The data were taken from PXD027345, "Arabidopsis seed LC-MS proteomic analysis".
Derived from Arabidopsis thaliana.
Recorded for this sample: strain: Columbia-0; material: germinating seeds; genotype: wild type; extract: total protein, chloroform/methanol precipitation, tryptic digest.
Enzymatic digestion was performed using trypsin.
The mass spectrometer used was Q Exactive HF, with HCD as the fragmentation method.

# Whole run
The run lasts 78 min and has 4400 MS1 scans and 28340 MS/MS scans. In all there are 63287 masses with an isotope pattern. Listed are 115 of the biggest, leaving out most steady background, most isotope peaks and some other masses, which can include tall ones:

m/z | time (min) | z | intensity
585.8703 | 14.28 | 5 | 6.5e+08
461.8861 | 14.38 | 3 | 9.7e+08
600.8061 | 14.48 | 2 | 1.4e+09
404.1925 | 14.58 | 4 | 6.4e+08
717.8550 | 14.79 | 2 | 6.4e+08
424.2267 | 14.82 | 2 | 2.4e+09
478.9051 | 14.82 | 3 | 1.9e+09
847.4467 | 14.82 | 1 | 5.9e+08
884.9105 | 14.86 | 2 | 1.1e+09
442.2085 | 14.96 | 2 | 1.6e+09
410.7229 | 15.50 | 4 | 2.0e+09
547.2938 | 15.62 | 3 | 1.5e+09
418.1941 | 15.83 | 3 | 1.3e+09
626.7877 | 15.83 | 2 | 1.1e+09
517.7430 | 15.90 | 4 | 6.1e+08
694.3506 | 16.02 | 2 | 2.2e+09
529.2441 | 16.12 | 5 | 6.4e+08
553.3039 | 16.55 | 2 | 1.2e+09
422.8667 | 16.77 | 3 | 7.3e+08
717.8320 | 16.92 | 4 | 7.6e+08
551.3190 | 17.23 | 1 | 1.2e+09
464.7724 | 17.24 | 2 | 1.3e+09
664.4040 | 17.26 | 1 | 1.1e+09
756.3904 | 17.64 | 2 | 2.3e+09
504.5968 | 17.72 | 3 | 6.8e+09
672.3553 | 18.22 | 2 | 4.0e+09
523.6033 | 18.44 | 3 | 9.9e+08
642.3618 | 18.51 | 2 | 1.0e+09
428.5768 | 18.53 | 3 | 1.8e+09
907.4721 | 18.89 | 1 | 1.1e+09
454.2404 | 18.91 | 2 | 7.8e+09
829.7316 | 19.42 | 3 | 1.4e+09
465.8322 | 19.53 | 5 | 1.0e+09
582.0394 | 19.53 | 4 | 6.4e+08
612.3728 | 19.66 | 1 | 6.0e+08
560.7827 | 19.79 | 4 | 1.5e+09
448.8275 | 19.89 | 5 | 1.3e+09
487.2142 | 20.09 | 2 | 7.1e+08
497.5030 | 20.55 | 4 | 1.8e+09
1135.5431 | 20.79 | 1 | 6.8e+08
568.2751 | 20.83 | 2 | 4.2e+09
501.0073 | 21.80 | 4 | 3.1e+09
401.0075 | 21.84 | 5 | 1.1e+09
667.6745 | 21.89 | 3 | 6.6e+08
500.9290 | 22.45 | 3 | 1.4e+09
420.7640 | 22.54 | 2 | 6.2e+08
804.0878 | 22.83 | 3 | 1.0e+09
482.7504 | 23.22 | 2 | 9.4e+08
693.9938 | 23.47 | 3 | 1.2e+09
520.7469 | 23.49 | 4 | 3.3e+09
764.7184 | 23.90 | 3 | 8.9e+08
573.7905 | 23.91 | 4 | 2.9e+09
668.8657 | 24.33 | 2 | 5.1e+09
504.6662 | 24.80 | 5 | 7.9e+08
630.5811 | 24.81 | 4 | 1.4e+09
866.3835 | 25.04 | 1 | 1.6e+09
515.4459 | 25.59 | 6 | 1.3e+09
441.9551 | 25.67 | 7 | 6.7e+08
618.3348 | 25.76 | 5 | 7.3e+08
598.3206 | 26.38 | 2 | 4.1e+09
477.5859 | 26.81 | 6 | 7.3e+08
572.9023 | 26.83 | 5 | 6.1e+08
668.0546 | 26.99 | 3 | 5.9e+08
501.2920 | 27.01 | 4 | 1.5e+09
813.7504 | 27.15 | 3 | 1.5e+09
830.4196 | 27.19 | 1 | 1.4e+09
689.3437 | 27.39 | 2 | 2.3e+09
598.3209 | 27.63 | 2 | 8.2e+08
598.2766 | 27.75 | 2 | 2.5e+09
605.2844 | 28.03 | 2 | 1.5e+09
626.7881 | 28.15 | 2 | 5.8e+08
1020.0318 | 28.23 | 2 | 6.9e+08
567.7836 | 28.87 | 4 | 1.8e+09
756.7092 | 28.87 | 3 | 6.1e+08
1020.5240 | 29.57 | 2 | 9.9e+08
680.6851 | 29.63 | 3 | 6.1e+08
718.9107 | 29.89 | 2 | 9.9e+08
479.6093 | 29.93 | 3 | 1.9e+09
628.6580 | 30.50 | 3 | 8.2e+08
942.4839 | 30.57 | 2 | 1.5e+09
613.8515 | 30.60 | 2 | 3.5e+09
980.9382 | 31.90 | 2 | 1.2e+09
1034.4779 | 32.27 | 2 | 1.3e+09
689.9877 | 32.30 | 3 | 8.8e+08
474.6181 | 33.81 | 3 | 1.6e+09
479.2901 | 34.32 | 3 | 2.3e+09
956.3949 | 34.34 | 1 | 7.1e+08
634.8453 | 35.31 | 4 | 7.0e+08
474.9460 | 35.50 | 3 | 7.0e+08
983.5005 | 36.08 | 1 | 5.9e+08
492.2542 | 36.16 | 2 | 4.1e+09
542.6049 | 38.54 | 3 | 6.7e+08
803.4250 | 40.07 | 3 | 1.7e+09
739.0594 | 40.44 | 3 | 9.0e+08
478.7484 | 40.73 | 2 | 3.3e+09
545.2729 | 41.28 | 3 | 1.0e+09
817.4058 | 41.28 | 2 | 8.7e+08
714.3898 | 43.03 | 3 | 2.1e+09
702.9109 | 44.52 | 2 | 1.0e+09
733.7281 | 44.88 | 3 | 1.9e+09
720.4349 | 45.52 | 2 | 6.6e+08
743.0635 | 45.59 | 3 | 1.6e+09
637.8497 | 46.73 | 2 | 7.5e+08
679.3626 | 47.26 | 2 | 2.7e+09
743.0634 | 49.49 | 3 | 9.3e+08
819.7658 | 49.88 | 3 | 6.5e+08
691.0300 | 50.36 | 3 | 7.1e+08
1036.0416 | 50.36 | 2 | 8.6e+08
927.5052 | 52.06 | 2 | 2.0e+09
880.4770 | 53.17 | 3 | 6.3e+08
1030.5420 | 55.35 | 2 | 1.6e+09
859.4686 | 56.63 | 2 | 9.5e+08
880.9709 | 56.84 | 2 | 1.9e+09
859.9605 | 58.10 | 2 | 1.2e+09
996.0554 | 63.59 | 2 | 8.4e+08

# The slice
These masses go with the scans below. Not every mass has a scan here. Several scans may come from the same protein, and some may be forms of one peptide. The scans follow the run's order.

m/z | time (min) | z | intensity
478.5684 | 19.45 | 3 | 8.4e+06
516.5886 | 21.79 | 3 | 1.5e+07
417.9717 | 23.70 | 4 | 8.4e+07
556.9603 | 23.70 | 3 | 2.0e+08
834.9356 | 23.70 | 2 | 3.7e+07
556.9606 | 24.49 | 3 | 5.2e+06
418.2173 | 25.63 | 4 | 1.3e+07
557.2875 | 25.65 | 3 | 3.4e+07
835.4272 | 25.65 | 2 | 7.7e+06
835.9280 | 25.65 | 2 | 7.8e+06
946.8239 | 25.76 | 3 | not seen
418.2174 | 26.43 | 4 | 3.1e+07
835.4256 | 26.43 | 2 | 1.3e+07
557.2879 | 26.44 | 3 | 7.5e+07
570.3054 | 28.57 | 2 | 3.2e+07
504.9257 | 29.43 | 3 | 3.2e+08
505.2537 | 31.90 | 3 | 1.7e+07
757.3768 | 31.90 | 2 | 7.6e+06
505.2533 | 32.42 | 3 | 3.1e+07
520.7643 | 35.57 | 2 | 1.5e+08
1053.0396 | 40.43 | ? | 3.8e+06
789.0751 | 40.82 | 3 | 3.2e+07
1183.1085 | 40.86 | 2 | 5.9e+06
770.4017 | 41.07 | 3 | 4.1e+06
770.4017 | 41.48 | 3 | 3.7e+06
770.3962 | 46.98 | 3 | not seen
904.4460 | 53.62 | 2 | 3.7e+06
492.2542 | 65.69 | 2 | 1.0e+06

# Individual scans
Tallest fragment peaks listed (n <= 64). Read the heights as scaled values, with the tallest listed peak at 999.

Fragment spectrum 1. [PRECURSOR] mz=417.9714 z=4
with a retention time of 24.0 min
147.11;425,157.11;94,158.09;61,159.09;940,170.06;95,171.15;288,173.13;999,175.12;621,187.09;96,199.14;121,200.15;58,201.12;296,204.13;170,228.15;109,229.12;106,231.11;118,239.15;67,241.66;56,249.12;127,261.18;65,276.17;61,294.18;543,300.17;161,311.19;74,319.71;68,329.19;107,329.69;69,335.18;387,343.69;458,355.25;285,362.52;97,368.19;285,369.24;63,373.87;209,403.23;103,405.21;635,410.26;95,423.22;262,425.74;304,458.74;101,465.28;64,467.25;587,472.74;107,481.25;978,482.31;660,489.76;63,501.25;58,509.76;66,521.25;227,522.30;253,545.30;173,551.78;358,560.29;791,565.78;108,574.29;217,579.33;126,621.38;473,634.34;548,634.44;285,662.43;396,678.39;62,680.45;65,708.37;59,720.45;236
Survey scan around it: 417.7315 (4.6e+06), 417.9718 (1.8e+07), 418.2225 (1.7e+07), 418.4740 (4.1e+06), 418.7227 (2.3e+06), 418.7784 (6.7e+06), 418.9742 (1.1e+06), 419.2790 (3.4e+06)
Interpreted peaks: y1 at 147.11, y2 at 294.18, y3 at 423.22, y4 at 522.30, y5 at 708.37, b2 at 228.15, b3 at 329.19, b6(2+) at 343.69, b8(2+) at 481.25, b9(2+) at 574.29, y2-18 at 276.17, y3-18 at 405.21, b3-18 at 311.19, b6-17(2+) at 335.18, b8-17(2+) at 472.74, b9-17(2+) at 565.78, a2 at 200.15, immonium W at 159.09
Assignment: RATSNRFQWVEFK
Confidence in the match: 99%
Source protein: 12S seed storage protein CRA1 (CRA1, P15455)

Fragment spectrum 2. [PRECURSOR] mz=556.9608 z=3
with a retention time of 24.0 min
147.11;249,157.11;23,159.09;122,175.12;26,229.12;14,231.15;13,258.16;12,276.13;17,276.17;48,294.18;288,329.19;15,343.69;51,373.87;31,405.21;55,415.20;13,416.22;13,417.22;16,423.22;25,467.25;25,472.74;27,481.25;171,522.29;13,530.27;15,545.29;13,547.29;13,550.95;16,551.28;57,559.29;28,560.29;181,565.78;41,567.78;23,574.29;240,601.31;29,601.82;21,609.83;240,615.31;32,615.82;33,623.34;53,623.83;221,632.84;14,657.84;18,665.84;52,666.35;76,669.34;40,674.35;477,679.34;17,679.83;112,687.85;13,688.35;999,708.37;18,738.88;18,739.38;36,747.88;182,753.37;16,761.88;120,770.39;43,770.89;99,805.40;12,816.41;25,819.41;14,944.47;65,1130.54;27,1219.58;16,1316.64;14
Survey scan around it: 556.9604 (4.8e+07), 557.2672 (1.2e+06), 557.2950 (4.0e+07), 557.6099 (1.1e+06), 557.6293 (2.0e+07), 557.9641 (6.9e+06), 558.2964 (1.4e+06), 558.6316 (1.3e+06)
The same neutral mass as scan 1, at another charge and at about the same time. Recurring here: that scan's b6(2+), b8(2+), b9(2+), y1, y2, y3, y4 and y5.
Interpreted peaks: y1 at 147.11, y2 at 294.18, y3 at 423.22, y4 at 522.29, y5 at 708.37, b3 at 329.19, b4 at 416.22, b5 at 530.27, b6(2+) at 343.69, b7(2+) at 417.22, b8(2+) at 481.25, b9(2+) at 574.29, b10(2+) at 623.83, b11(2+) at 688.35, b12(2+) at 761.88, y2-18 at 276.17, y3-18 at 405.21, y6-17 at 819.41, y12-18(2+) at 747.88, b6-17 at 669.34, b7-17 at 816.41, b8-17 at 944.47, b8-17(2+) at 472.74, b9-17 at 1130.54, b9-17(2+) at 565.78, b10-17(2+) at 615.31, b11-18(2+) at 679.34, b11-17(2+) at 679.83, b12-17(2+) at 753.37, parent-18(3+) at 550.95, parent-17(3+) at 551.28, internal VE at 229.12, internal FQ at 276.13, internal WVE at 415.20, immonium W at 159.09
Assignment: RATSNRFQWVEFK
Confidence in the match: 99%
Source protein: 12S seed storage protein CRA1 (CRA1, P15455)

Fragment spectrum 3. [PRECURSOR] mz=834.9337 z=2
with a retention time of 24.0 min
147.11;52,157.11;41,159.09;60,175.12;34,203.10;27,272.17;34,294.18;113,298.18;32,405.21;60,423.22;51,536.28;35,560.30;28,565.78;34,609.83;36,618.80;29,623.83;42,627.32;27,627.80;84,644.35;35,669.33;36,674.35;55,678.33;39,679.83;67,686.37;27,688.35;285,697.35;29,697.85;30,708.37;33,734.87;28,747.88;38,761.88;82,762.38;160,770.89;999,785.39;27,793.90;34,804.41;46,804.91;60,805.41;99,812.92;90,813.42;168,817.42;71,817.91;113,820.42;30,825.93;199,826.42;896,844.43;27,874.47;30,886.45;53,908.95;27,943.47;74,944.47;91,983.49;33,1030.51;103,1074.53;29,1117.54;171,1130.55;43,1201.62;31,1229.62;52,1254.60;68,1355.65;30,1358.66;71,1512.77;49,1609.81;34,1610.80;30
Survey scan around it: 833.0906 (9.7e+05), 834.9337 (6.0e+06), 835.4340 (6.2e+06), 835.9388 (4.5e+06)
The same neutral mass as scan 1, at another charge and at about the same time. Shared peaks include that scan's y1, y2, y3 and y5.
Interpreted peaks: y1 at 147.11, y2 at 294.18, y3 at 423.22, y5 at 708.37, y7 at 983.49, y12 at 1512.77, b6 at 686.37, b10(2+) at 623.83, b11(2+) at 688.35, b12(2+) at 761.88, y3-18 at 405.21, y12-18(2+) at 747.88, b8-17 at 944.47, b9-17 at 1130.55, b9-17(2+) at 565.78, b10-17 at 1229.62, b11-17 at 1358.66, b11-17(2+) at 679.83, parent-18(2+) at 825.93, parent-17(2+) at 826.42, immonium W at 159.09
Assignment: RATSNRFQWVEFK
Confidence in the match: 99%
Source protein: 12S seed storage protein CRA1 (CRA1, P15455)

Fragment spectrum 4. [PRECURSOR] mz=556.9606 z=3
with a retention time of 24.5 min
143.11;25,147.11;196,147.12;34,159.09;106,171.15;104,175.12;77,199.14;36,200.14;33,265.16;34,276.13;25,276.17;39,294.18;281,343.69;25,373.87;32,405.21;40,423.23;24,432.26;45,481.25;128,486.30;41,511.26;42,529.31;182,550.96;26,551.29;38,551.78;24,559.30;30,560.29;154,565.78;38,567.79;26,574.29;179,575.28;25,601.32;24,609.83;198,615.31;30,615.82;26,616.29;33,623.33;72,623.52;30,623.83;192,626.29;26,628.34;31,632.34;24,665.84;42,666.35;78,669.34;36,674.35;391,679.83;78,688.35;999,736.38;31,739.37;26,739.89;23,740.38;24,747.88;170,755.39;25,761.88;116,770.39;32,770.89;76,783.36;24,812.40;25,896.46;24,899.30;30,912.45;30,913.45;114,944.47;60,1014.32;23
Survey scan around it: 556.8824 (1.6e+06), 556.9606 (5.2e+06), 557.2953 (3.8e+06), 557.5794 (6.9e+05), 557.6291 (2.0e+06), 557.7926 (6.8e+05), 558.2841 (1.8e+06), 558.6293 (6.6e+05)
Same precursor as scan 2. Recurring here: scan 2's b6(2+), b8(2+), b9(2+), b10(2+), b11(2+), b12(2+), y2 and y3.
Interpreted peaks: y2 at 294.18, y3 at 423.23, b6(2+) at 343.69, b8(2+) at 481.25, b9(2+) at 574.29, b10(2+) at 623.83, b11(2+) at 688.35, b12(2+) at 761.88, y2-18 at 276.17, y3-18 at 405.21, y12-18(2+) at 747.88, b6-17 at 669.34, b8-17 at 944.47, b9-17(2+) at 565.78, b10-17(2+) at 615.31, b11-17(2+) at 679.83, parent-18(3+) at 550.96, parent-17(3+) at 551.29
Assignment: RATSNRFQWVEFK
Confidence in the match: 99%
Source protein: 12S seed storage protein CRA1 (CRA1, P15455)

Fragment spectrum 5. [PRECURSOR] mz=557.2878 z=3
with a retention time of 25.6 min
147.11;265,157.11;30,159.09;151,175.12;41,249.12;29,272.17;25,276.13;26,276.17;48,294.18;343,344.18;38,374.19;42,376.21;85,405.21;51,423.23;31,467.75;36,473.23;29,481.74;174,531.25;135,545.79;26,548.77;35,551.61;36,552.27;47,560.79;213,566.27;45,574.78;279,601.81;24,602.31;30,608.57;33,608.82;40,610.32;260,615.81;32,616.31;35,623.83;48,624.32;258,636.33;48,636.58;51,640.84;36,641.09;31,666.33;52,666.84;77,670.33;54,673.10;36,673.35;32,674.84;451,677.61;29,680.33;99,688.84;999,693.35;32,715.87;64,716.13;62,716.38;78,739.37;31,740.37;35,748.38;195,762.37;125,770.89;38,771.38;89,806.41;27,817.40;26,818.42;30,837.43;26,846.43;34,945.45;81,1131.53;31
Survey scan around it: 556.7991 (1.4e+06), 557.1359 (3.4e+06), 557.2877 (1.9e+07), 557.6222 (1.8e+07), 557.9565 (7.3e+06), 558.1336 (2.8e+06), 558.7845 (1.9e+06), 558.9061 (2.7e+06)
Relative to scan 2, this peptide measures about 0.98 Da heavier. Recurring here: that scan's y1, y2 and y3. Moved by the same mass, divided by the ion's charge: scan 2's b5 to 531.25, b6(2+) to 344.18, b8(2+) to 481.74, b9(2+) to 574.78, b10(2+) to 624.32.
Interpreted peaks: y1 at 147.11, y2 at 294.18, y3 at 423.23, b5 at 531.25, b6(2+) at 344.18, b8(2+) at 481.74, b9(2+) at 574.78, b10(2+) at 624.32, b11(2+) at 688.84, b12(2+) at 762.37, y2-18 at 276.17, y3-18 at 405.21, y6-18 at 818.42, y12-18(2+) at 748.38, b6-17 at 670.33, b7-17 at 817.40, b8-17 at 945.45, b8-17(2+) at 473.23, b9-17 at 1131.53, b9-17(2+) at 566.27, b10-17(2+) at 615.81, b11-17(2+) at 680.33, parent-17(3+) at 551.61, internal FQ at 276.13, immonium W at 159.09, b10-17(2+) 13C at 616.31
Assignment: RATSN[Deamidated]RFQWVEFK
Confidence in the match: 95%
Source protein: 12S seed storage protein CRA1 (CRA1, P15455)

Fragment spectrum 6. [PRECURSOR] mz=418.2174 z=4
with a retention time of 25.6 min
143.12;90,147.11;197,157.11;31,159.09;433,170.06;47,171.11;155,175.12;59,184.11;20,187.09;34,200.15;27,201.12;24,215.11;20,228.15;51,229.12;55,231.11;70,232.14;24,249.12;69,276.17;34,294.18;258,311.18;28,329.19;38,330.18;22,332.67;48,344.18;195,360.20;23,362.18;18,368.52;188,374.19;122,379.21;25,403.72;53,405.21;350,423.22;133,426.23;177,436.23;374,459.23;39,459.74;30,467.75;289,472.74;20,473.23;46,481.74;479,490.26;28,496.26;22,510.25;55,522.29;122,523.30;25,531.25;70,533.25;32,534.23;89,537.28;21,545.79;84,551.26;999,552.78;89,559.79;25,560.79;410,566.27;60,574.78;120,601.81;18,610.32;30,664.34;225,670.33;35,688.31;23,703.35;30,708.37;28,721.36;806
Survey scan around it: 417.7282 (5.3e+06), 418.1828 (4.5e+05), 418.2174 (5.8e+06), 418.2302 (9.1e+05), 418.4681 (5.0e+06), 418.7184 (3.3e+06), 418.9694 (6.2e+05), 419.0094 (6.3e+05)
The same neutral mass as scan 5, at another charge and at about the same time. Shared peaks include that scan's b5, b6(2+), b8(2+), b9(2+), y1, y2 and y3.
Interpreted peaks: y1 at 147.11, y2 at 294.18, y3 at 423.22, y4 at 522.29, y5 at 708.37, b2 at 228.15, b3 at 329.19, b5 at 531.25, b6(2+) at 344.18, b8(2+) at 481.74, b9(2+) at 574.78, y2-18 at 276.17, y3-18 at 405.21, b3-18 at 311.18, b6-17 at 670.33, b8-18(2+) at 472.74, b8-17(2+) at 473.23, b9-17(2+) at 566.27, a2 at 200.15, immonium W at 159.09
Assignment: RATSN[Deamidated]RFQWVEFK
Confidence in the match: 95%
Source protein: 12S seed storage protein CRA1 (CRA1, P15455)

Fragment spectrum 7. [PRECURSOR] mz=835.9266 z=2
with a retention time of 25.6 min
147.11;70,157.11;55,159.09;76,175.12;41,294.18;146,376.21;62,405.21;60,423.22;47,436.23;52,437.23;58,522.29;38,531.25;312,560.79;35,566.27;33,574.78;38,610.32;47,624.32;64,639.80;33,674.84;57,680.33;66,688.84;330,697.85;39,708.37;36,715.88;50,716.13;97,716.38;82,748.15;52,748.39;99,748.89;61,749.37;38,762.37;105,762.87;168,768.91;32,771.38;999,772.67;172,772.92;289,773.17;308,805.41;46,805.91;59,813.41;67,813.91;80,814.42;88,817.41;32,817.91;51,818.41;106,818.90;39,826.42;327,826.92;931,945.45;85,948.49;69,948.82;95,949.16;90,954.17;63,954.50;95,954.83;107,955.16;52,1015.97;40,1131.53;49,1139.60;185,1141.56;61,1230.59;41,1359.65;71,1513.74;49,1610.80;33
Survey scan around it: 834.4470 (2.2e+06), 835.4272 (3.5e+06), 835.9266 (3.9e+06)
Interpreted peaks: y1 at 147.11, y2 at 294.18, y3 at 423.22, y4 at 522.29, y5 at 708.37, y8 at 1139.60, y12 at 1513.74, b5 at 531.25, b9(2+) at 574.78, b10(2+) at 624.32, b11(2+) at 688.84, b12(2+) at 762.37, y3-18 at 405.21, b8-17 at 945.45, b9-17 at 1131.53, b9-17(2+) at 566.27, b10-17 at 1230.59, b11-17 at 1359.65, b11-17(2+) at 680.33, parent-18(2+) at 826.42, parent-17(2+) at 826.92, immonium W at 159.09, b12(2+) 13C at 762.87
Assignment: RATSN[Deamidated]RFQWVEFK at M+1
Confidence in the match: 90%
Source protein: 12S seed storage protein CRA1 (CRA1, P15455)

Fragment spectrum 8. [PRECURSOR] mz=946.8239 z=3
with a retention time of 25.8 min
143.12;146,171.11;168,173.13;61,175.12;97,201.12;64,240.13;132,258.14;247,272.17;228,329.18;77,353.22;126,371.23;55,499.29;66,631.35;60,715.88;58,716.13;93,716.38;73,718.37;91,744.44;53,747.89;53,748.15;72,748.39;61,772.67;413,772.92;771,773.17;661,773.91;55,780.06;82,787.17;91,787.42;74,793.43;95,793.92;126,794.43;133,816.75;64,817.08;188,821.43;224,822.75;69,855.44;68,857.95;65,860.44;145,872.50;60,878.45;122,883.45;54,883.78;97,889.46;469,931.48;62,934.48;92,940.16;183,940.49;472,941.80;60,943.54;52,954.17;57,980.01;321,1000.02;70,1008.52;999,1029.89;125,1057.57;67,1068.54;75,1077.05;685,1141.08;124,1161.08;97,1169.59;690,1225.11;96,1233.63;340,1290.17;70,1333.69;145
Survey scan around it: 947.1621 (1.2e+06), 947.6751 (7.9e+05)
Interpreted peaks: y1 at 175.12, y6 at 631.35, y7 at 744.44, y8 at 872.50, y9 at 943.54, y10 at 1057.57, b14(2+) at 855.44, b20(2+) at 1161.08, y18-17(2+) at 1008.52, parent-18(3+) at 940.49
Assignment: ATSNRFQWVEFKTNANAQINTLAGR at M+1
Confidence in the match: 75%
Next best: ATSNRFQWVEFKTN[Deamidated]ANAQINTLAGR (5%)
Source protein: 12S seed storage protein CRA1 (CRA1, P15455)

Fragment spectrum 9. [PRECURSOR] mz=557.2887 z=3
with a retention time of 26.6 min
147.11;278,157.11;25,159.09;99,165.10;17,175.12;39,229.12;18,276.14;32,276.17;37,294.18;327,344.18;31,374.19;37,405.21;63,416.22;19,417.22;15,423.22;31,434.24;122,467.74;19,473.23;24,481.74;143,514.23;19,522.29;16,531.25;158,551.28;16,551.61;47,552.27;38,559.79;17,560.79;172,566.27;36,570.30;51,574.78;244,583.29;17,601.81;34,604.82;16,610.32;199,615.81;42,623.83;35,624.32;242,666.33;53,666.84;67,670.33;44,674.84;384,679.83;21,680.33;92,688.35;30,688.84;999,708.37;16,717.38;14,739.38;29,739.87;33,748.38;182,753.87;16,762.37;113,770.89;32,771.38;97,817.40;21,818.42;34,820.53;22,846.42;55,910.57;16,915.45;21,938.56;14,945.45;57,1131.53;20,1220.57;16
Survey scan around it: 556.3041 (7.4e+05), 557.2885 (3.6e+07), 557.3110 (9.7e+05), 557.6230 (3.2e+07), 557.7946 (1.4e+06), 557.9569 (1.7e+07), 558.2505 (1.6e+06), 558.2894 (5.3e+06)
Same precursor as scan 5. The peaks in common include scan 5's b8(2+), b9(2+), b10(2+), b11(2+), b12(2+), y1, y2 and y3.
Interpreted peaks: y1 at 147.11, y2 at 294.18, y3 at 423.22, y4 at 522.29, y5 at 708.37, y8(2+) at 570.30, b3(2+) at 165.10, b4 at 416.22, b5 at 531.25, b6(2+) at 344.18, b8(2+) at 481.74, b9(2+) at 574.78, b10(2+) at 624.32, b11(2+) at 688.84, b12(2+) at 762.37, y2-18 at 276.17, y3-18 at 405.21, y6-18 at 818.42, y12-18(2+) at 748.38, b5-17 at 514.23, b6-17 at 670.33, b7-17 at 817.40, b8-17 at 945.45, b8-17(2+) at 473.23, b9-17 at 1131.53, b9-17(2+) at 566.27, b10-17(2+) at 615.81, b11-18(2+) at 679.83, b11-17(2+) at 680.33, parent-18(3+) at 551.28, parent-17(3+) at 551.61, internal VE at 229.12, immonium W at 159.09
Assignment: RATSN[Deamidated]RFQWVEFK
Confidence in the match: 99%
Source protein: 12S seed storage protein CRA1 (CRA1, P15455)

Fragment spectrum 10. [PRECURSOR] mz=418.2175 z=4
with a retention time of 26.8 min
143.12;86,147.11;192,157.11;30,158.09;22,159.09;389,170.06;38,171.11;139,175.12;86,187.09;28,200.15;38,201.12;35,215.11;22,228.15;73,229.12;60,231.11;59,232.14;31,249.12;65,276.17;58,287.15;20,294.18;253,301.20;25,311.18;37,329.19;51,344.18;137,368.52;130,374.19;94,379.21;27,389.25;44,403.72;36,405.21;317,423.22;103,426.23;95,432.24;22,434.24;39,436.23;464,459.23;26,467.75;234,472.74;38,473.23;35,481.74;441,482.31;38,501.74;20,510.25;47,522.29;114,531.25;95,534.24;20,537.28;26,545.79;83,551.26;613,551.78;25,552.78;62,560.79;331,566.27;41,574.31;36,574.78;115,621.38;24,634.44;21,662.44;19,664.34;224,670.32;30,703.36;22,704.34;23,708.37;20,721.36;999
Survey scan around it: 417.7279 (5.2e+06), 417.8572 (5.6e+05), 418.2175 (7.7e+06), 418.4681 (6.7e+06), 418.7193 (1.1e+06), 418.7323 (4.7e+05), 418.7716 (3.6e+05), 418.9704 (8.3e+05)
Same precursor as scan 6. The peaks in common include scan 6's b6(2+), b8(2+), b9(2+), y1, y2, y3, y4 and y5.
Interpreted peaks: y1 at 147.11, y2 at 294.18, y3 at 423.22, y4 at 522.29, y5 at 708.37, b2 at 228.15, b3 at 329.19, b5 at 531.25, b6(2+) at 344.18, b8(2+) at 481.74, b9(2+) at 574.78, y3-18 at 405.21, b3-18 at 311.18, b6-17 at 670.32, b8-18(2+) at 472.74, b8-17(2+) at 473.23, b9-17(2+) at 566.27, a2 at 200.15, a3 at 301.20, internal RFQ at 432.24, immonium W at 159.09
Assignment: RATSN[Deamidated]RFQWVEFK
Confidence in the match: 95%
Source protein: 12S seed storage protein CRA1 (CRA1, P15455)

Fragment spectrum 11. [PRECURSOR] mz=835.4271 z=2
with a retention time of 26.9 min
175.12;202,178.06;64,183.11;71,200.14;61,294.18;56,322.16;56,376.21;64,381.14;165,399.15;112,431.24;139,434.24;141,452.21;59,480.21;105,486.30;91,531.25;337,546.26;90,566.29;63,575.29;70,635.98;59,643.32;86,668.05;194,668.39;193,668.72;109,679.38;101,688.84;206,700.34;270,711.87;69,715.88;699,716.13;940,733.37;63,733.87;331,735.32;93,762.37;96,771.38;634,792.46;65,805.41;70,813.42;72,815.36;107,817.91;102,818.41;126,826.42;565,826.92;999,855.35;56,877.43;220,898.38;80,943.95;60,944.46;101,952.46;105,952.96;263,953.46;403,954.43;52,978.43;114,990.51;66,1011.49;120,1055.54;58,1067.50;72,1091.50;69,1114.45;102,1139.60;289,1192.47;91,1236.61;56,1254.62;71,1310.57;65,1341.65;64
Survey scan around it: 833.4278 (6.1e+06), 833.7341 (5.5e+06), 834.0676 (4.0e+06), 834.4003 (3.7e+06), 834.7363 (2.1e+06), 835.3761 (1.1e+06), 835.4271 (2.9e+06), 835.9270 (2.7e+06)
Interpreted peaks: y2 at 294.18, y8 at 1139.60, y9 at 1254.62, y10 at 1341.65, b5 at 531.25, b11(2+) at 688.84, b12(2+) at 762.37, y9-18 at 1236.61, parent-18(2+) at 826.42, parent-17(2+) at 826.92
Assignment: RATSN[Deamidated]RFQWVEFK
Confidence in the match: 35%
Next best: AKESLSHSGQEARGGR (10%)
Source protein: 12S seed storage protein CRA1 (CRA1, P15455), if the peptide is right

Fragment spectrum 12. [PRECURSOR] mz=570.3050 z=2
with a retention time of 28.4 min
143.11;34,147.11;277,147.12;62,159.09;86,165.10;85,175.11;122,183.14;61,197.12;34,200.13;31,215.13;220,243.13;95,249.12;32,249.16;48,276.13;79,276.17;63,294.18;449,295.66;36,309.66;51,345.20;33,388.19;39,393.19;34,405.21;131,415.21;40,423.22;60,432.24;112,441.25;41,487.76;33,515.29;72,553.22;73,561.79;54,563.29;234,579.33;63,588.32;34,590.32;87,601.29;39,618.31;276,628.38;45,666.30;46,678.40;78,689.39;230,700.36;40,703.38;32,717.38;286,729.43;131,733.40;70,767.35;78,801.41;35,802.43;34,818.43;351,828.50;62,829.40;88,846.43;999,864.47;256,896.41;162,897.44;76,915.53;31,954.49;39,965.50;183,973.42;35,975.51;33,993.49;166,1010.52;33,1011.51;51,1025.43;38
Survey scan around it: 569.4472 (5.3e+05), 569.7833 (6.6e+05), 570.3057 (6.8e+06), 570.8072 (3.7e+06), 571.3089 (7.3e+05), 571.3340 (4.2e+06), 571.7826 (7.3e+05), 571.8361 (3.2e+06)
Relative to scan 1, the neutral mass is about 529.26 Da lighter. Recurring here: that scan's y2 and y3. Moved by the same mass, divided by the ion's charge: scan 1's b9(2+) to 309.66 (b4(2+) here).
Interpreted peaks: y2 at 294.18, y3 at 423.22, b3 at 432.24, b4 at 618.31, b4(2+) at 309.66, b5 at 717.38, b6 at 846.43, b7 at 993.49, y3-18 at 405.21, b3-17 at 415.21, b4-17 at 601.29, b5-17 at 700.36, b6-17 at 829.40, a4 at 590.32, a5 at 689.39, a6 at 818.43, a7 at 965.50, parent-17(2+) at 561.79
Assignment: RFQWVEFK
Confidence in the match: 98%
Source protein: 12S seed storage protein CRA1 (CRA1, P15455)

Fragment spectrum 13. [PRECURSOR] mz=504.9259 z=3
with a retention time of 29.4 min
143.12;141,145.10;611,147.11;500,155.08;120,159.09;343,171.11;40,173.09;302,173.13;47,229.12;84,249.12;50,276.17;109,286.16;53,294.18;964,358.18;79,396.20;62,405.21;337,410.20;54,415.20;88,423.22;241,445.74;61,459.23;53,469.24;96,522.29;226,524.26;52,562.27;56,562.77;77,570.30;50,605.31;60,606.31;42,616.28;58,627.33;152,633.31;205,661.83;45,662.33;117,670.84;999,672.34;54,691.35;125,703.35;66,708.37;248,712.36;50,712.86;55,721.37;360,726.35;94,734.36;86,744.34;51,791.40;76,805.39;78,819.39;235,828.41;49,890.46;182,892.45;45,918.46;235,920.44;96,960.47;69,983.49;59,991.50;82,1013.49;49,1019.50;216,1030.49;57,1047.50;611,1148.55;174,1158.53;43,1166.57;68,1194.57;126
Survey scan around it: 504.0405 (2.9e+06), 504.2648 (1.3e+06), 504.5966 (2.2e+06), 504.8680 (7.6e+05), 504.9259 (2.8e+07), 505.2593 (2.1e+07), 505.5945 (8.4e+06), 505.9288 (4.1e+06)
Compared with scan 3, the neutral mass is about 156.10 Da lighter. Shared peaks include scan 3's y1, y2, y3, y5 and y7.
Interpreted peaks: y1 at 147.11, y2 at 294.18, y3 at 423.22, y4 at 522.29, y5 at 708.37, y7 at 983.49, y8(2+) at 570.30, y9(2+) at 627.33, y10(2+) at 670.84, y11(2+) at 721.37, b2 at 173.09, b7 at 805.39, y2-18 at 276.17, y3-18 at 405.21, y10-18(2+) at 661.83, y10-17(2+) at 662.33, y11-18(2+) at 712.36, y11-17(2+) at 712.86, b2-18 at 155.08, a2 at 145.10, internal VE at 229.12, internal WV at 286.16, internal SNR at 358.18, internal WVE at 415.20, internal TSNR at 459.23, immonium W at 159.09
Assignment: ATSNRFQWVEFK
Confidence in the match: 99%
Source protein: 12S seed storage protein CRA1 (CRA1, P15455)

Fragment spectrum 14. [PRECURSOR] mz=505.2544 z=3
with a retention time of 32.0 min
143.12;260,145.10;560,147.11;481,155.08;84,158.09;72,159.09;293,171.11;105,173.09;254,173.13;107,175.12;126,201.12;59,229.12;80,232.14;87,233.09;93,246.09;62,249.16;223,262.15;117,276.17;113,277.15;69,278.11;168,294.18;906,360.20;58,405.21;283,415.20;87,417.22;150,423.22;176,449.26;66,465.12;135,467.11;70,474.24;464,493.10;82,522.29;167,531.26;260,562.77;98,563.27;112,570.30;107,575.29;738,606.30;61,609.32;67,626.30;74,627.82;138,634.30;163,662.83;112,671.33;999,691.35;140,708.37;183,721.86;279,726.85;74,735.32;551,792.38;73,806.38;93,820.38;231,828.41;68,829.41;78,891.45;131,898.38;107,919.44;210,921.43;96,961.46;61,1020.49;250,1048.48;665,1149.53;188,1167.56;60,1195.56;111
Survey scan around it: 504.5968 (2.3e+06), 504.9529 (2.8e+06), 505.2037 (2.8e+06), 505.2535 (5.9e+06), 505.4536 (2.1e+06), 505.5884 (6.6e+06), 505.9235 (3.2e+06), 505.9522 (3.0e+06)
Against scan 13, this peptide measures about 0.99 Da heavier. Shared peaks include that scan's b2, y1, y2, y3, y4, y5 and y8(2+). Shifted by that mass, divided by the ion's charge: scan 13's b7 to 806.38, y9(2+) to 627.82, y10(2+) to 671.33, y11(2+) to 721.86.
Interpreted peaks: y1 at 147.11, y2 at 294.18, y3 at 423.22, y4 at 522.29, y5 at 708.37, y8(2+) at 570.30, y9(2+) at 627.82, y10(2+) at 671.33, y11(2+) at 721.86, b2 at 173.09, b7 at 806.38, y2-18 at 276.17, y3-18 at 405.21, y10-17(2+) at 662.83, b2-18 at 155.08, a2 at 145.10, internal VE-28 at 201.12, internal VE at 229.12, immonium W at 159.09
Assignment: ATSN[Deamidated]RFQWVEFK
Confidence in the match: 98%
Source protein: 12S seed storage protein CRA1 (CRA1, P15455)

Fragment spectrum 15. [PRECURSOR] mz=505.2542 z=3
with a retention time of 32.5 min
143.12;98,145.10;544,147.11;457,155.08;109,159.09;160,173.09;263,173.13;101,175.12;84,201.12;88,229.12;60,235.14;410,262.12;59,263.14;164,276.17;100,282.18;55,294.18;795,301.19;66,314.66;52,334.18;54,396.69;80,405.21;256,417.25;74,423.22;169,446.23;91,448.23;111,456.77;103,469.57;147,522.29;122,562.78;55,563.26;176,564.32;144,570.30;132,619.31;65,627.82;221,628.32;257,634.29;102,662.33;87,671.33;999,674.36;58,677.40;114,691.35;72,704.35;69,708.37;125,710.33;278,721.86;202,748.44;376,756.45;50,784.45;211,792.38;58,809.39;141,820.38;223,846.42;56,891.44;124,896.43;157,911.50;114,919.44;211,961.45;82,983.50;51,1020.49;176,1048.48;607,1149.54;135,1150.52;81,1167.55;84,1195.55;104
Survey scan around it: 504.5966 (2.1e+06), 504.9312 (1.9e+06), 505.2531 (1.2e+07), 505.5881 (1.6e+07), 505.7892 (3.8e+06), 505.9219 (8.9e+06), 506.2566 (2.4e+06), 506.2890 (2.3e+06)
Same precursor as scan 14. Shared peaks include scan 14's y2, y3, y4, y5, y8(2+), y9(2+), y10(2+) and y11(2+).
Interpreted peaks: y1 at 147.11, y2 at 294.18, y3 at 423.22, y4 at 522.29, y5 at 708.37, y7 at 983.50, y8(2+) at 570.30, y9(2+) at 627.82, y10(2+) at 671.33, y11(2+) at 721.86, b2 at 173.09, y2-18 at 276.17, y3-18 at 405.21, y9-17(2+) at 619.31, y10-18(2+) at 662.33, b2-18 at 155.08, a2 at 145.10, internal VE-28 at 201.12, internal VE at 229.12, immonium W at 159.09, y9(2+) 13C at 628.32
Assignment: ATSN[Deamidated]RFQWVEFK
Confidence in the match: 98%
Source protein: 12S seed storage protein CRA1 (CRA1, P15455)

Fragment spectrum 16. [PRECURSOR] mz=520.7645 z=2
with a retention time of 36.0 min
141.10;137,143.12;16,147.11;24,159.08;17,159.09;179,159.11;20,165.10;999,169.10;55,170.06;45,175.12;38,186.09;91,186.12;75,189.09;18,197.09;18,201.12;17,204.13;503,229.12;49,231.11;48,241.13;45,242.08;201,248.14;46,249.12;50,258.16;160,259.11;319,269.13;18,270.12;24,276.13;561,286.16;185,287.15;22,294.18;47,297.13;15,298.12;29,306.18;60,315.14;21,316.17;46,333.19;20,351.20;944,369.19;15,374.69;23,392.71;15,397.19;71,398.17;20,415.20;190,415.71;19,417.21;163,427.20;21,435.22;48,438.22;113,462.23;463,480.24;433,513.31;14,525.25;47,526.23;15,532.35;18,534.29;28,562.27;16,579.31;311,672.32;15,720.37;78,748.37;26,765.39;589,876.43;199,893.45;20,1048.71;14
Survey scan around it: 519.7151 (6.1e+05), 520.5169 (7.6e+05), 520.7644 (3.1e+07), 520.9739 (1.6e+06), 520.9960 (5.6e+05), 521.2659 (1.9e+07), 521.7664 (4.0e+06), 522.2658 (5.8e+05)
Interpreted peaks: y1 at 204.13, y2 at 351.20, y3 at 480.24, y4 at 579.31, y5 at 765.39, y6 at 893.45, b2 at 276.13, y1-18 at 186.12, y2-18 at 333.19, y3-18 at 462.23, y5-17 at 748.37, y5-17(2+) at 374.69, y6-17 at 876.43, y6-18(2+) at 438.22, b2-17 at 259.11, b5-18 at 672.32, a2 at 248.14, internal VE-28 at 201.12, internal VE at 229.12, internal WV-28 at 258.16, internal WV at 286.16, internal QW-28 at 287.15, internal QW at 315.14, internal WVE-18 at 397.19, internal WVE at 415.20, internal WVEF at 562.27, immonium W at 159.09
Assignment: FQWVEFK[Carbamidomethyl]
Confidence in the match: 75%
Source protein: 12S seed storage protein CRA1 (CRA1, P15455), if the peptide is right

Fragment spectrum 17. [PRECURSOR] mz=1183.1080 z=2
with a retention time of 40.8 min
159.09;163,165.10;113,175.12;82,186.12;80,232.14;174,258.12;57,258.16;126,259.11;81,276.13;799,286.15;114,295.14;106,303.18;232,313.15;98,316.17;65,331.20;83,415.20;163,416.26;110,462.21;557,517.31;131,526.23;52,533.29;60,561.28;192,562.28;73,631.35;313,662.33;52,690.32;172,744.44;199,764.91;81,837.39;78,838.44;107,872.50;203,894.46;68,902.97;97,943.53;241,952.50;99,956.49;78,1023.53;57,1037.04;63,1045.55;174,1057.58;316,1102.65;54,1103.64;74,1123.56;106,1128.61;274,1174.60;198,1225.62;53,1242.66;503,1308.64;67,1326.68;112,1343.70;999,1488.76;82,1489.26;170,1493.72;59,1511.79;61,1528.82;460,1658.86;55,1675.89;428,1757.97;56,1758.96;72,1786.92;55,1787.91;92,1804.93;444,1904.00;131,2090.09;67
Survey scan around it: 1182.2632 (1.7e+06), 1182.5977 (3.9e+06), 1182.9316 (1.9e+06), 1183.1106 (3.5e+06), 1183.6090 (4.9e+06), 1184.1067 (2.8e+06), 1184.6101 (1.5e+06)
Interpreted peaks: y1 at 175.12, y2 at 232.14, y3 at 303.18, y4 at 416.26, y5 at 517.31, y6 at 631.35, y7 at 744.44, y8 at 872.50, y9 at 943.53, y10 at 1057.58, y11 at 1128.61, y12 at 1242.66, y13 at 1343.70, y14 at 1528.82, y14(2+) at 764.91, y15 at 1675.89, y15(2+) at 838.44, y16 at 1804.93, y16(2+) at 902.97, y17 at 1904.00, y17(2+) at 952.50, y18 at 2090.09, y18(2+) at 1045.55, b2 at 276.13, b3 at 462.21, b4 at 561.28, b5 at 690.32, b6 at 837.39, b8 at 1123.56, b10 at 1308.64, b12 at 1493.72, y3-17 at 286.15, y12-17 at 1225.62, y13-17 at 1326.68, y14-17 at 1511.79, y15-17 at 1658.86, y16-18 at 1786.92, y16-17 at 1787.91, y16-17(2+) at 894.46, y18-17(2+) at 1037.04, b2-18 at 258.12, b2-17 at 259.11, a4 at 533.29, a5 at 662.33, parent-17(2+) at 1174.60, internal WVE at 415.20, immonium W at 159.09
Assignment: FQWVEFK[Carbamidomethyl]TNANAQINTLAGR
Confidence in the match: 90%
Source protein: 12S seed storage protein CRA1 (CRA1, P15455)

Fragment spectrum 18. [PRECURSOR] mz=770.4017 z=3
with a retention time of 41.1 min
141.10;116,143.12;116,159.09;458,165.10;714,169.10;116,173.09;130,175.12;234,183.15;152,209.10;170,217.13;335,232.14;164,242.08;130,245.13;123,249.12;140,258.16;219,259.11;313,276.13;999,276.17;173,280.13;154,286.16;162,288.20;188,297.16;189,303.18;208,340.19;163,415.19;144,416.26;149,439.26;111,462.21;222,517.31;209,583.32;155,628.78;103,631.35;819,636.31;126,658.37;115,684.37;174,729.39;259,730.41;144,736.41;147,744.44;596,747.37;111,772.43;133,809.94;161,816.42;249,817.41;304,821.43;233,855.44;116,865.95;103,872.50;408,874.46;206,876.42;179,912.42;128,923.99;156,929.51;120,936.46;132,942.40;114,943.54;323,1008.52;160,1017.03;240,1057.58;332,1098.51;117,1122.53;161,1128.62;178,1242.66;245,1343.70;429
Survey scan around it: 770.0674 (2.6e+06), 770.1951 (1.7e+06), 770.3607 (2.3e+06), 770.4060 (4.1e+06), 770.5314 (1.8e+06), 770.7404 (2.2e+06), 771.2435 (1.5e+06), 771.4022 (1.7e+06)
Interpreted peaks: y1 at 175.12, y2 at 232.14, y3 at 303.18, y4 at 416.26, y5 at 517.31, y6 at 631.35, y7 at 744.44, y8 at 872.50, y9 at 943.54, y10 at 1057.58, y11 at 1128.62, y12 at 1242.66, y13 at 1343.70, y14(2+) at 736.41, y15(2+) at 809.94, y16(2+) at 874.46, y17(2+) at 923.99, y18(2+) at 1017.03, b2 at 276.13, b3 at 462.21, y16-17(2+) at 865.95, y18-17(2+) at 1008.52, b2-17 at 259.11, internal WV-28 at 258.16, internal FK at 276.17, internal WV at 286.16, immonium W at 159.09
Assignment: FQWVEFKTNANAQINTLAGR at M+1
Confidence in the match: 99%
Source protein: 12S seed storage protein CRA1 (CRA1, P15455)

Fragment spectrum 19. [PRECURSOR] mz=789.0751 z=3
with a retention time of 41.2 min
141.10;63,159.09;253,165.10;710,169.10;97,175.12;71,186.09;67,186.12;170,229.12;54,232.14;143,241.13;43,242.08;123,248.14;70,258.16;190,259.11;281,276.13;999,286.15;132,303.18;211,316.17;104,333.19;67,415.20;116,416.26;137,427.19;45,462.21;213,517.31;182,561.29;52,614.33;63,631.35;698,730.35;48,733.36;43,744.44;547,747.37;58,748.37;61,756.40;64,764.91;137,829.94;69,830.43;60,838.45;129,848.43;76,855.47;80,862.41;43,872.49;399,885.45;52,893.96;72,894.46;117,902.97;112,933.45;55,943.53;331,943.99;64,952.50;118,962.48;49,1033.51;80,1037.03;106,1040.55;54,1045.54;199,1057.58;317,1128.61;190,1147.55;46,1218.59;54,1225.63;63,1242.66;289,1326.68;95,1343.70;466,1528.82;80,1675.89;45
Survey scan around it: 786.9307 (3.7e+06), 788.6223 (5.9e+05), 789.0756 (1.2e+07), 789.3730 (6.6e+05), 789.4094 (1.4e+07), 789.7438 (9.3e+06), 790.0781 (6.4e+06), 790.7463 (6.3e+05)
Same neutral mass as scan 17, at another charge and at about the same time. The peaks in common include that scan's y13, y14, y14(2+), y15, y15(2+), y16(2+), y17(2+) and y18(2+).
Interpreted peaks: y1 at 175.12, y2 at 232.14, y3 at 303.18, y4 at 416.26, y5 at 517.31, y6 at 631.35, y7 at 744.44, y8 at 872.49, y9 at 943.53, y10 at 1057.58, y11 at 1128.61, y12 at 1242.66, y13 at 1343.70, y14 at 1528.82, y14(2+) at 764.91, y15 at 1675.89, y15(2+) at 838.45, y16(2+) at 902.97, y17(2+) at 952.50, y18(2+) at 1045.54, b2 at 276.13, b3 at 462.21, b4 at 561.29, y6-17 at 614.33, y8-17 at 855.47, y10-17 at 1040.55, y12-17 at 1225.63, y13-17 at 1326.68, y14-17(2+) at 756.40, y15-17(2+) at 829.94, y16-18(2+) at 893.96, y16-17(2+) at 894.46, y17-17(2+) at 943.99, y18-17(2+) at 1037.03, b2-17 at 259.11, a2 at 248.14, internal NA at 186.09, internal VE at 229.12, internal WV-28 at 258.16, internal WV at 286.15, internal FK[Carbamidomethyl] at 333.19, internal WVE at 415.20, immonium W at 159.09
Assignment: FQWVEFK[Carbamidomethyl]TNANAQINTLAGR
Confidence in the match: 90%
Source protein: 12S seed storage protein CRA1 (CRA1, P15455)

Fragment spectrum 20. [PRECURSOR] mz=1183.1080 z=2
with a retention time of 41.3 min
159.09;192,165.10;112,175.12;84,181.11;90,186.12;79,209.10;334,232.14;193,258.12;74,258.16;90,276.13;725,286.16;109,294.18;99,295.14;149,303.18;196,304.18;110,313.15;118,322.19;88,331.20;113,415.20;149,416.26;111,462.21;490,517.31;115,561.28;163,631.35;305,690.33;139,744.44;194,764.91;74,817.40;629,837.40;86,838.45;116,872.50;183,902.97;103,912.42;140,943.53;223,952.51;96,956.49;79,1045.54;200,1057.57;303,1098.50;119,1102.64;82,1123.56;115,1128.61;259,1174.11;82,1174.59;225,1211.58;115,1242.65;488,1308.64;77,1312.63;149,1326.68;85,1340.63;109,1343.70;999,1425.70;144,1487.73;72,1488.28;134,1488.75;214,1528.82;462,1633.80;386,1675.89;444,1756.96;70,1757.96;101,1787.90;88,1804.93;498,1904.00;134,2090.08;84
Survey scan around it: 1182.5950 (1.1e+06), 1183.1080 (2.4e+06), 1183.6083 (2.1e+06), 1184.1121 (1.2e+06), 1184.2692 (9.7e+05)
Same precursor as scan 17. Shared peaks include that scan's y15, y15(2+), y16, y16(2+), y17, y17(2+), y18 and y18(2+).
Interpreted peaks: y1 at 175.12, y2 at 232.14, y3 at 303.18, y4 at 416.26, y5 at 517.31, y6 at 631.35, y7 at 744.44, y8 at 872.50, y9 at 943.53, y10 at 1057.57, y11 at 1128.61, y12 at 1242.65, y13 at 1343.70, y14 at 1528.82, y14(2+) at 764.91, y15 at 1675.89, y15(2+) at 838.45, y16 at 1804.93, y16(2+) at 902.97, y17 at 1904.00, y17(2+) at 952.51, y18 at 2090.08, y18(2+) at 1045.54, b2 at 276.13, b3 at 462.21, b4 at 561.28, b5 at 690.33, b6 at 837.40, b8 at 1123.56, b10 at 1308.64, y13-17 at 1326.68, y16-17 at 1787.90, b2-18 at 258.12, parent-18(2+) at 1174.11, parent-17(2+) at 1174.59, internal WV-28 at 258.16, internal WV at 286.16, internal WVE at 415.20, immonium W at 159.09
Assignment: FQWVEFK[Carbamidomethyl]TNANAQINTLAGR
Confidence in the match: 90%
Source protein: 12S seed storage protein CRA1 (CRA1, P15455)

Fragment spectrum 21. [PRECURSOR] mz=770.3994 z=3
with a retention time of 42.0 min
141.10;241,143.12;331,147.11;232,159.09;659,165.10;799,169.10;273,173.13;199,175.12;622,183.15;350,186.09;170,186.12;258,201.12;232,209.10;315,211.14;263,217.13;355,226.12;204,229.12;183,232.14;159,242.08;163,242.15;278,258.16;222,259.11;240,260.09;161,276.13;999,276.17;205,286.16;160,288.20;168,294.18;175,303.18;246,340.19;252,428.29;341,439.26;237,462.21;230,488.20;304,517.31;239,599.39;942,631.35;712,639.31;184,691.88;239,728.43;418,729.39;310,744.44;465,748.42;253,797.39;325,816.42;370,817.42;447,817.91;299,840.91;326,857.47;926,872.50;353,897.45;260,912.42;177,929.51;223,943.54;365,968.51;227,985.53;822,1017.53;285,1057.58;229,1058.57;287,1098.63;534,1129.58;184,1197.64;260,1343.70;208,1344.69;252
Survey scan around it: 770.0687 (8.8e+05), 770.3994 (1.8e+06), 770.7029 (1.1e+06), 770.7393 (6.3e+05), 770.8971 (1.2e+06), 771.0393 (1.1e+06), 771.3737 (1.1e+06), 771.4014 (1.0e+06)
Interpreted peaks: y1 at 175.12, y2 at 232.14, y3 at 303.18, y5 at 517.31, y6 at 631.35, y7 at 744.44, y8 at 872.50, y9 at 943.54, y10 at 1057.58, y13 at 1344.69, y18(2+) at 1017.53, b2 at 276.13, b3 at 462.21, b2-17 at 259.11, internal LAG at 242.15, immonium W at 159.09
Assignment: FQWVEFKTN[Deamidated]ANAQINTLAGR
Confidence in the match: 45%
Next best: FQWVEFKTNAN[Deamidated]AQINTLAGR (30%); FQWVEFKTNANAQINTLAGR at M+1 (20%)
Source protein: 12S seed storage protein CRA1 (CRA1, P15455)

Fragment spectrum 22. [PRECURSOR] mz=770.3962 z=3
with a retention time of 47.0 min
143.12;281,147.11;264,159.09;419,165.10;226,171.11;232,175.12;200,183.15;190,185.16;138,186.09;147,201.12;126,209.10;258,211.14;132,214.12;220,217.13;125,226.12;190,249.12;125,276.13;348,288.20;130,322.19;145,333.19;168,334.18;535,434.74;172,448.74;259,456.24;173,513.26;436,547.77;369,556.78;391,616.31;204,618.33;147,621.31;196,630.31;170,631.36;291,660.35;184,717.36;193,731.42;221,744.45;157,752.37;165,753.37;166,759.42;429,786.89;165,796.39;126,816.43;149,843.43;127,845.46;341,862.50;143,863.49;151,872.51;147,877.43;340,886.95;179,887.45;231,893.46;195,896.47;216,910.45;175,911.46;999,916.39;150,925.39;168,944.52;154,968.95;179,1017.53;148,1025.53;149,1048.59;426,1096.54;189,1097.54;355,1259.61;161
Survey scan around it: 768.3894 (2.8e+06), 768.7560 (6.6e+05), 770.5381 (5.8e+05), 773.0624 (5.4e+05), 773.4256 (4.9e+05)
Interpreted peaks: y1 at 175.12, y6 at 631.36, y7 at 744.45, y8 at 872.51, y18(2+) at 1017.53, b2 at 276.13, immonium W at 159.09
Assignment: FQWVEFKTN[Deamidated]ANAQINTLAGR
Confidence in the match: 15%
Next best: FQWVEFKTNANAQ[Deamidated]INTLAGR (10%); FQWVEFKTNAN[Deamidated]AQINTLAGR (10%)
Source protein: 12S seed storage protein CRA1 (CRA1, P15455), if the peptide is right

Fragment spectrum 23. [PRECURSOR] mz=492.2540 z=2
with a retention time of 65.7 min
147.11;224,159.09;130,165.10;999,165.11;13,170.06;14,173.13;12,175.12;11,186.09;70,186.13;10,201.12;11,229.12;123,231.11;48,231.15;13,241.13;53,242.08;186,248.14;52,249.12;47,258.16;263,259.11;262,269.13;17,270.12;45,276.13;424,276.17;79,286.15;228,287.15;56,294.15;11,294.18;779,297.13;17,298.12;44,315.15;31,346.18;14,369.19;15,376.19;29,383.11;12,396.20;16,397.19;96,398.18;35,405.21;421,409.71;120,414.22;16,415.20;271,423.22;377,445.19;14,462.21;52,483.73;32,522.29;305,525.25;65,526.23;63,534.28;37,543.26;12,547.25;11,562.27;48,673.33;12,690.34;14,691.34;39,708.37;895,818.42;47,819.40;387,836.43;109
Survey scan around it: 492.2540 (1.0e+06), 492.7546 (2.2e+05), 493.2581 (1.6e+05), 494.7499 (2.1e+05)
Compared with scan 12, this peptide measures about 156.10 Da lighter. Shared peaks include that scan's y2 and y3. Shifted by that mass: that scan's b3 to 276.13 (b2 here), b4 to 462.21 (b3 here).
Interpreted peaks: y1 at 147.11, y2 at 294.18, y3 at 423.22, y4 at 522.29, y5 at 708.37, y6 at 836.43, b2 at 276.13, b3 at 462.21, y2-18 at 276.17, y3-18 at 405.21, y5-17 at 691.34, y5-17(2+) at 346.18, y6-18 at 818.42, y6-17 at 819.40, y6-18(2+) at 409.71, b2-17 at 259.11, a2 at 248.14, internal VE-28 at 201.12, internal VE at 229.12, internal WV-28 at 258.16, internal WV at 286.15, internal QW at 315.15, internal VEF at 376.19, internal WVE-18 at 397.19, internal QWV at 414.22, internal WVE at 415.20, internal QWVE at 543.26, internal WVEF at 562.27, immonium W at 159.09
Assignment: FQWVEFK
Confidence in the match: 99%
Source protein: 12S seed storage protein CRA1 (CRA1, P15455)

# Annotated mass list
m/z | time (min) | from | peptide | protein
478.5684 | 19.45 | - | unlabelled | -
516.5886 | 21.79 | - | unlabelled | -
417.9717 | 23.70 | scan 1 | RATSNRFQWVEFK | CRA1
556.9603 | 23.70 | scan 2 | RATSNRFQWVEFK | CRA1
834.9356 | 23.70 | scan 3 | RATSNRFQWVEFK | CRA1
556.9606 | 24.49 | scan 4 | RATSNRFQWVEFK | CRA1
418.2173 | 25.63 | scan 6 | RATSN[Deamidated]RFQWVEFK | CRA1
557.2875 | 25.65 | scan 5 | RATSN[Deamidated]RFQWVEFK | CRA1
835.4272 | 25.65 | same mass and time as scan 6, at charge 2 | RATSN[Deamidated]RFQWVEFK | CRA1
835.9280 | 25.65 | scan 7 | RATSN[Deamidated]RFQWVEFK at M+1 | CRA1
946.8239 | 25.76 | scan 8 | ATSNRFQWVEFKTNANAQINTLAGR at M+1 (uncertain) | CRA1
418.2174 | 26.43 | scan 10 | RATSN[Deamidated]RFQWVEFK | CRA1
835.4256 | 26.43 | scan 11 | RATSN[Deamidated]RFQWVEFK (only a guess) | CRA1, if the peptide is right
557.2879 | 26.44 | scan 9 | RATSN[Deamidated]RFQWVEFK | CRA1
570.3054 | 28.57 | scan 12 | RFQWVEFK | CRA1
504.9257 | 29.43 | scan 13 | ATSNRFQWVEFK | CRA1
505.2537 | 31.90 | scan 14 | ATSN[Deamidated]RFQWVEFK | CRA1
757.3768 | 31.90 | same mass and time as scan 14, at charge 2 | ATSN[Deamidated]RFQWVEFK | CRA1
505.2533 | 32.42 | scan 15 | ATSN[Deamidated]RFQWVEFK | CRA1
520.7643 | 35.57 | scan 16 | FQWVEFK[Carbamidomethyl] (uncertain) | CRA1, if the peptide is right
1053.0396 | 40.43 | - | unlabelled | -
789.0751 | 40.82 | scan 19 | FQWVEFK[Carbamidomethyl]TNANAQINTLAGR | CRA1
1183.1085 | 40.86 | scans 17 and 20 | FQWVEFK[Carbamidomethyl]TNANAQINTLAGR | CRA1
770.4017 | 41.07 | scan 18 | FQWVEFKTNANAQINTLAGR at M+1 | CRA1
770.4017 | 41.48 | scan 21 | FQWVEFKTN[Deamidated]ANAQINTLAGR (modification uncertain) | CRA1
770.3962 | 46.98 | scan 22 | FQWVEFKTN[Deamidated]ANAQINTLAGR (only a guess) | CRA1, if the peptide is right
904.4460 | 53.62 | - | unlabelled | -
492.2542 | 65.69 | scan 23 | FQWVEFK | CRA1

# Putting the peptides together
- Scans 1, 2, 3, 4, 5, 6, 7, 8, 9, 10, 12, 13, 14, 15, 17, 18, 19, 20, 21 and 23: 6 peptides of 12S seed storage protein CRA1 (CRA1, P15455). These scans cover residues 395-420 of its 472 residues. Scans 11, 16 and 22 may belong here too.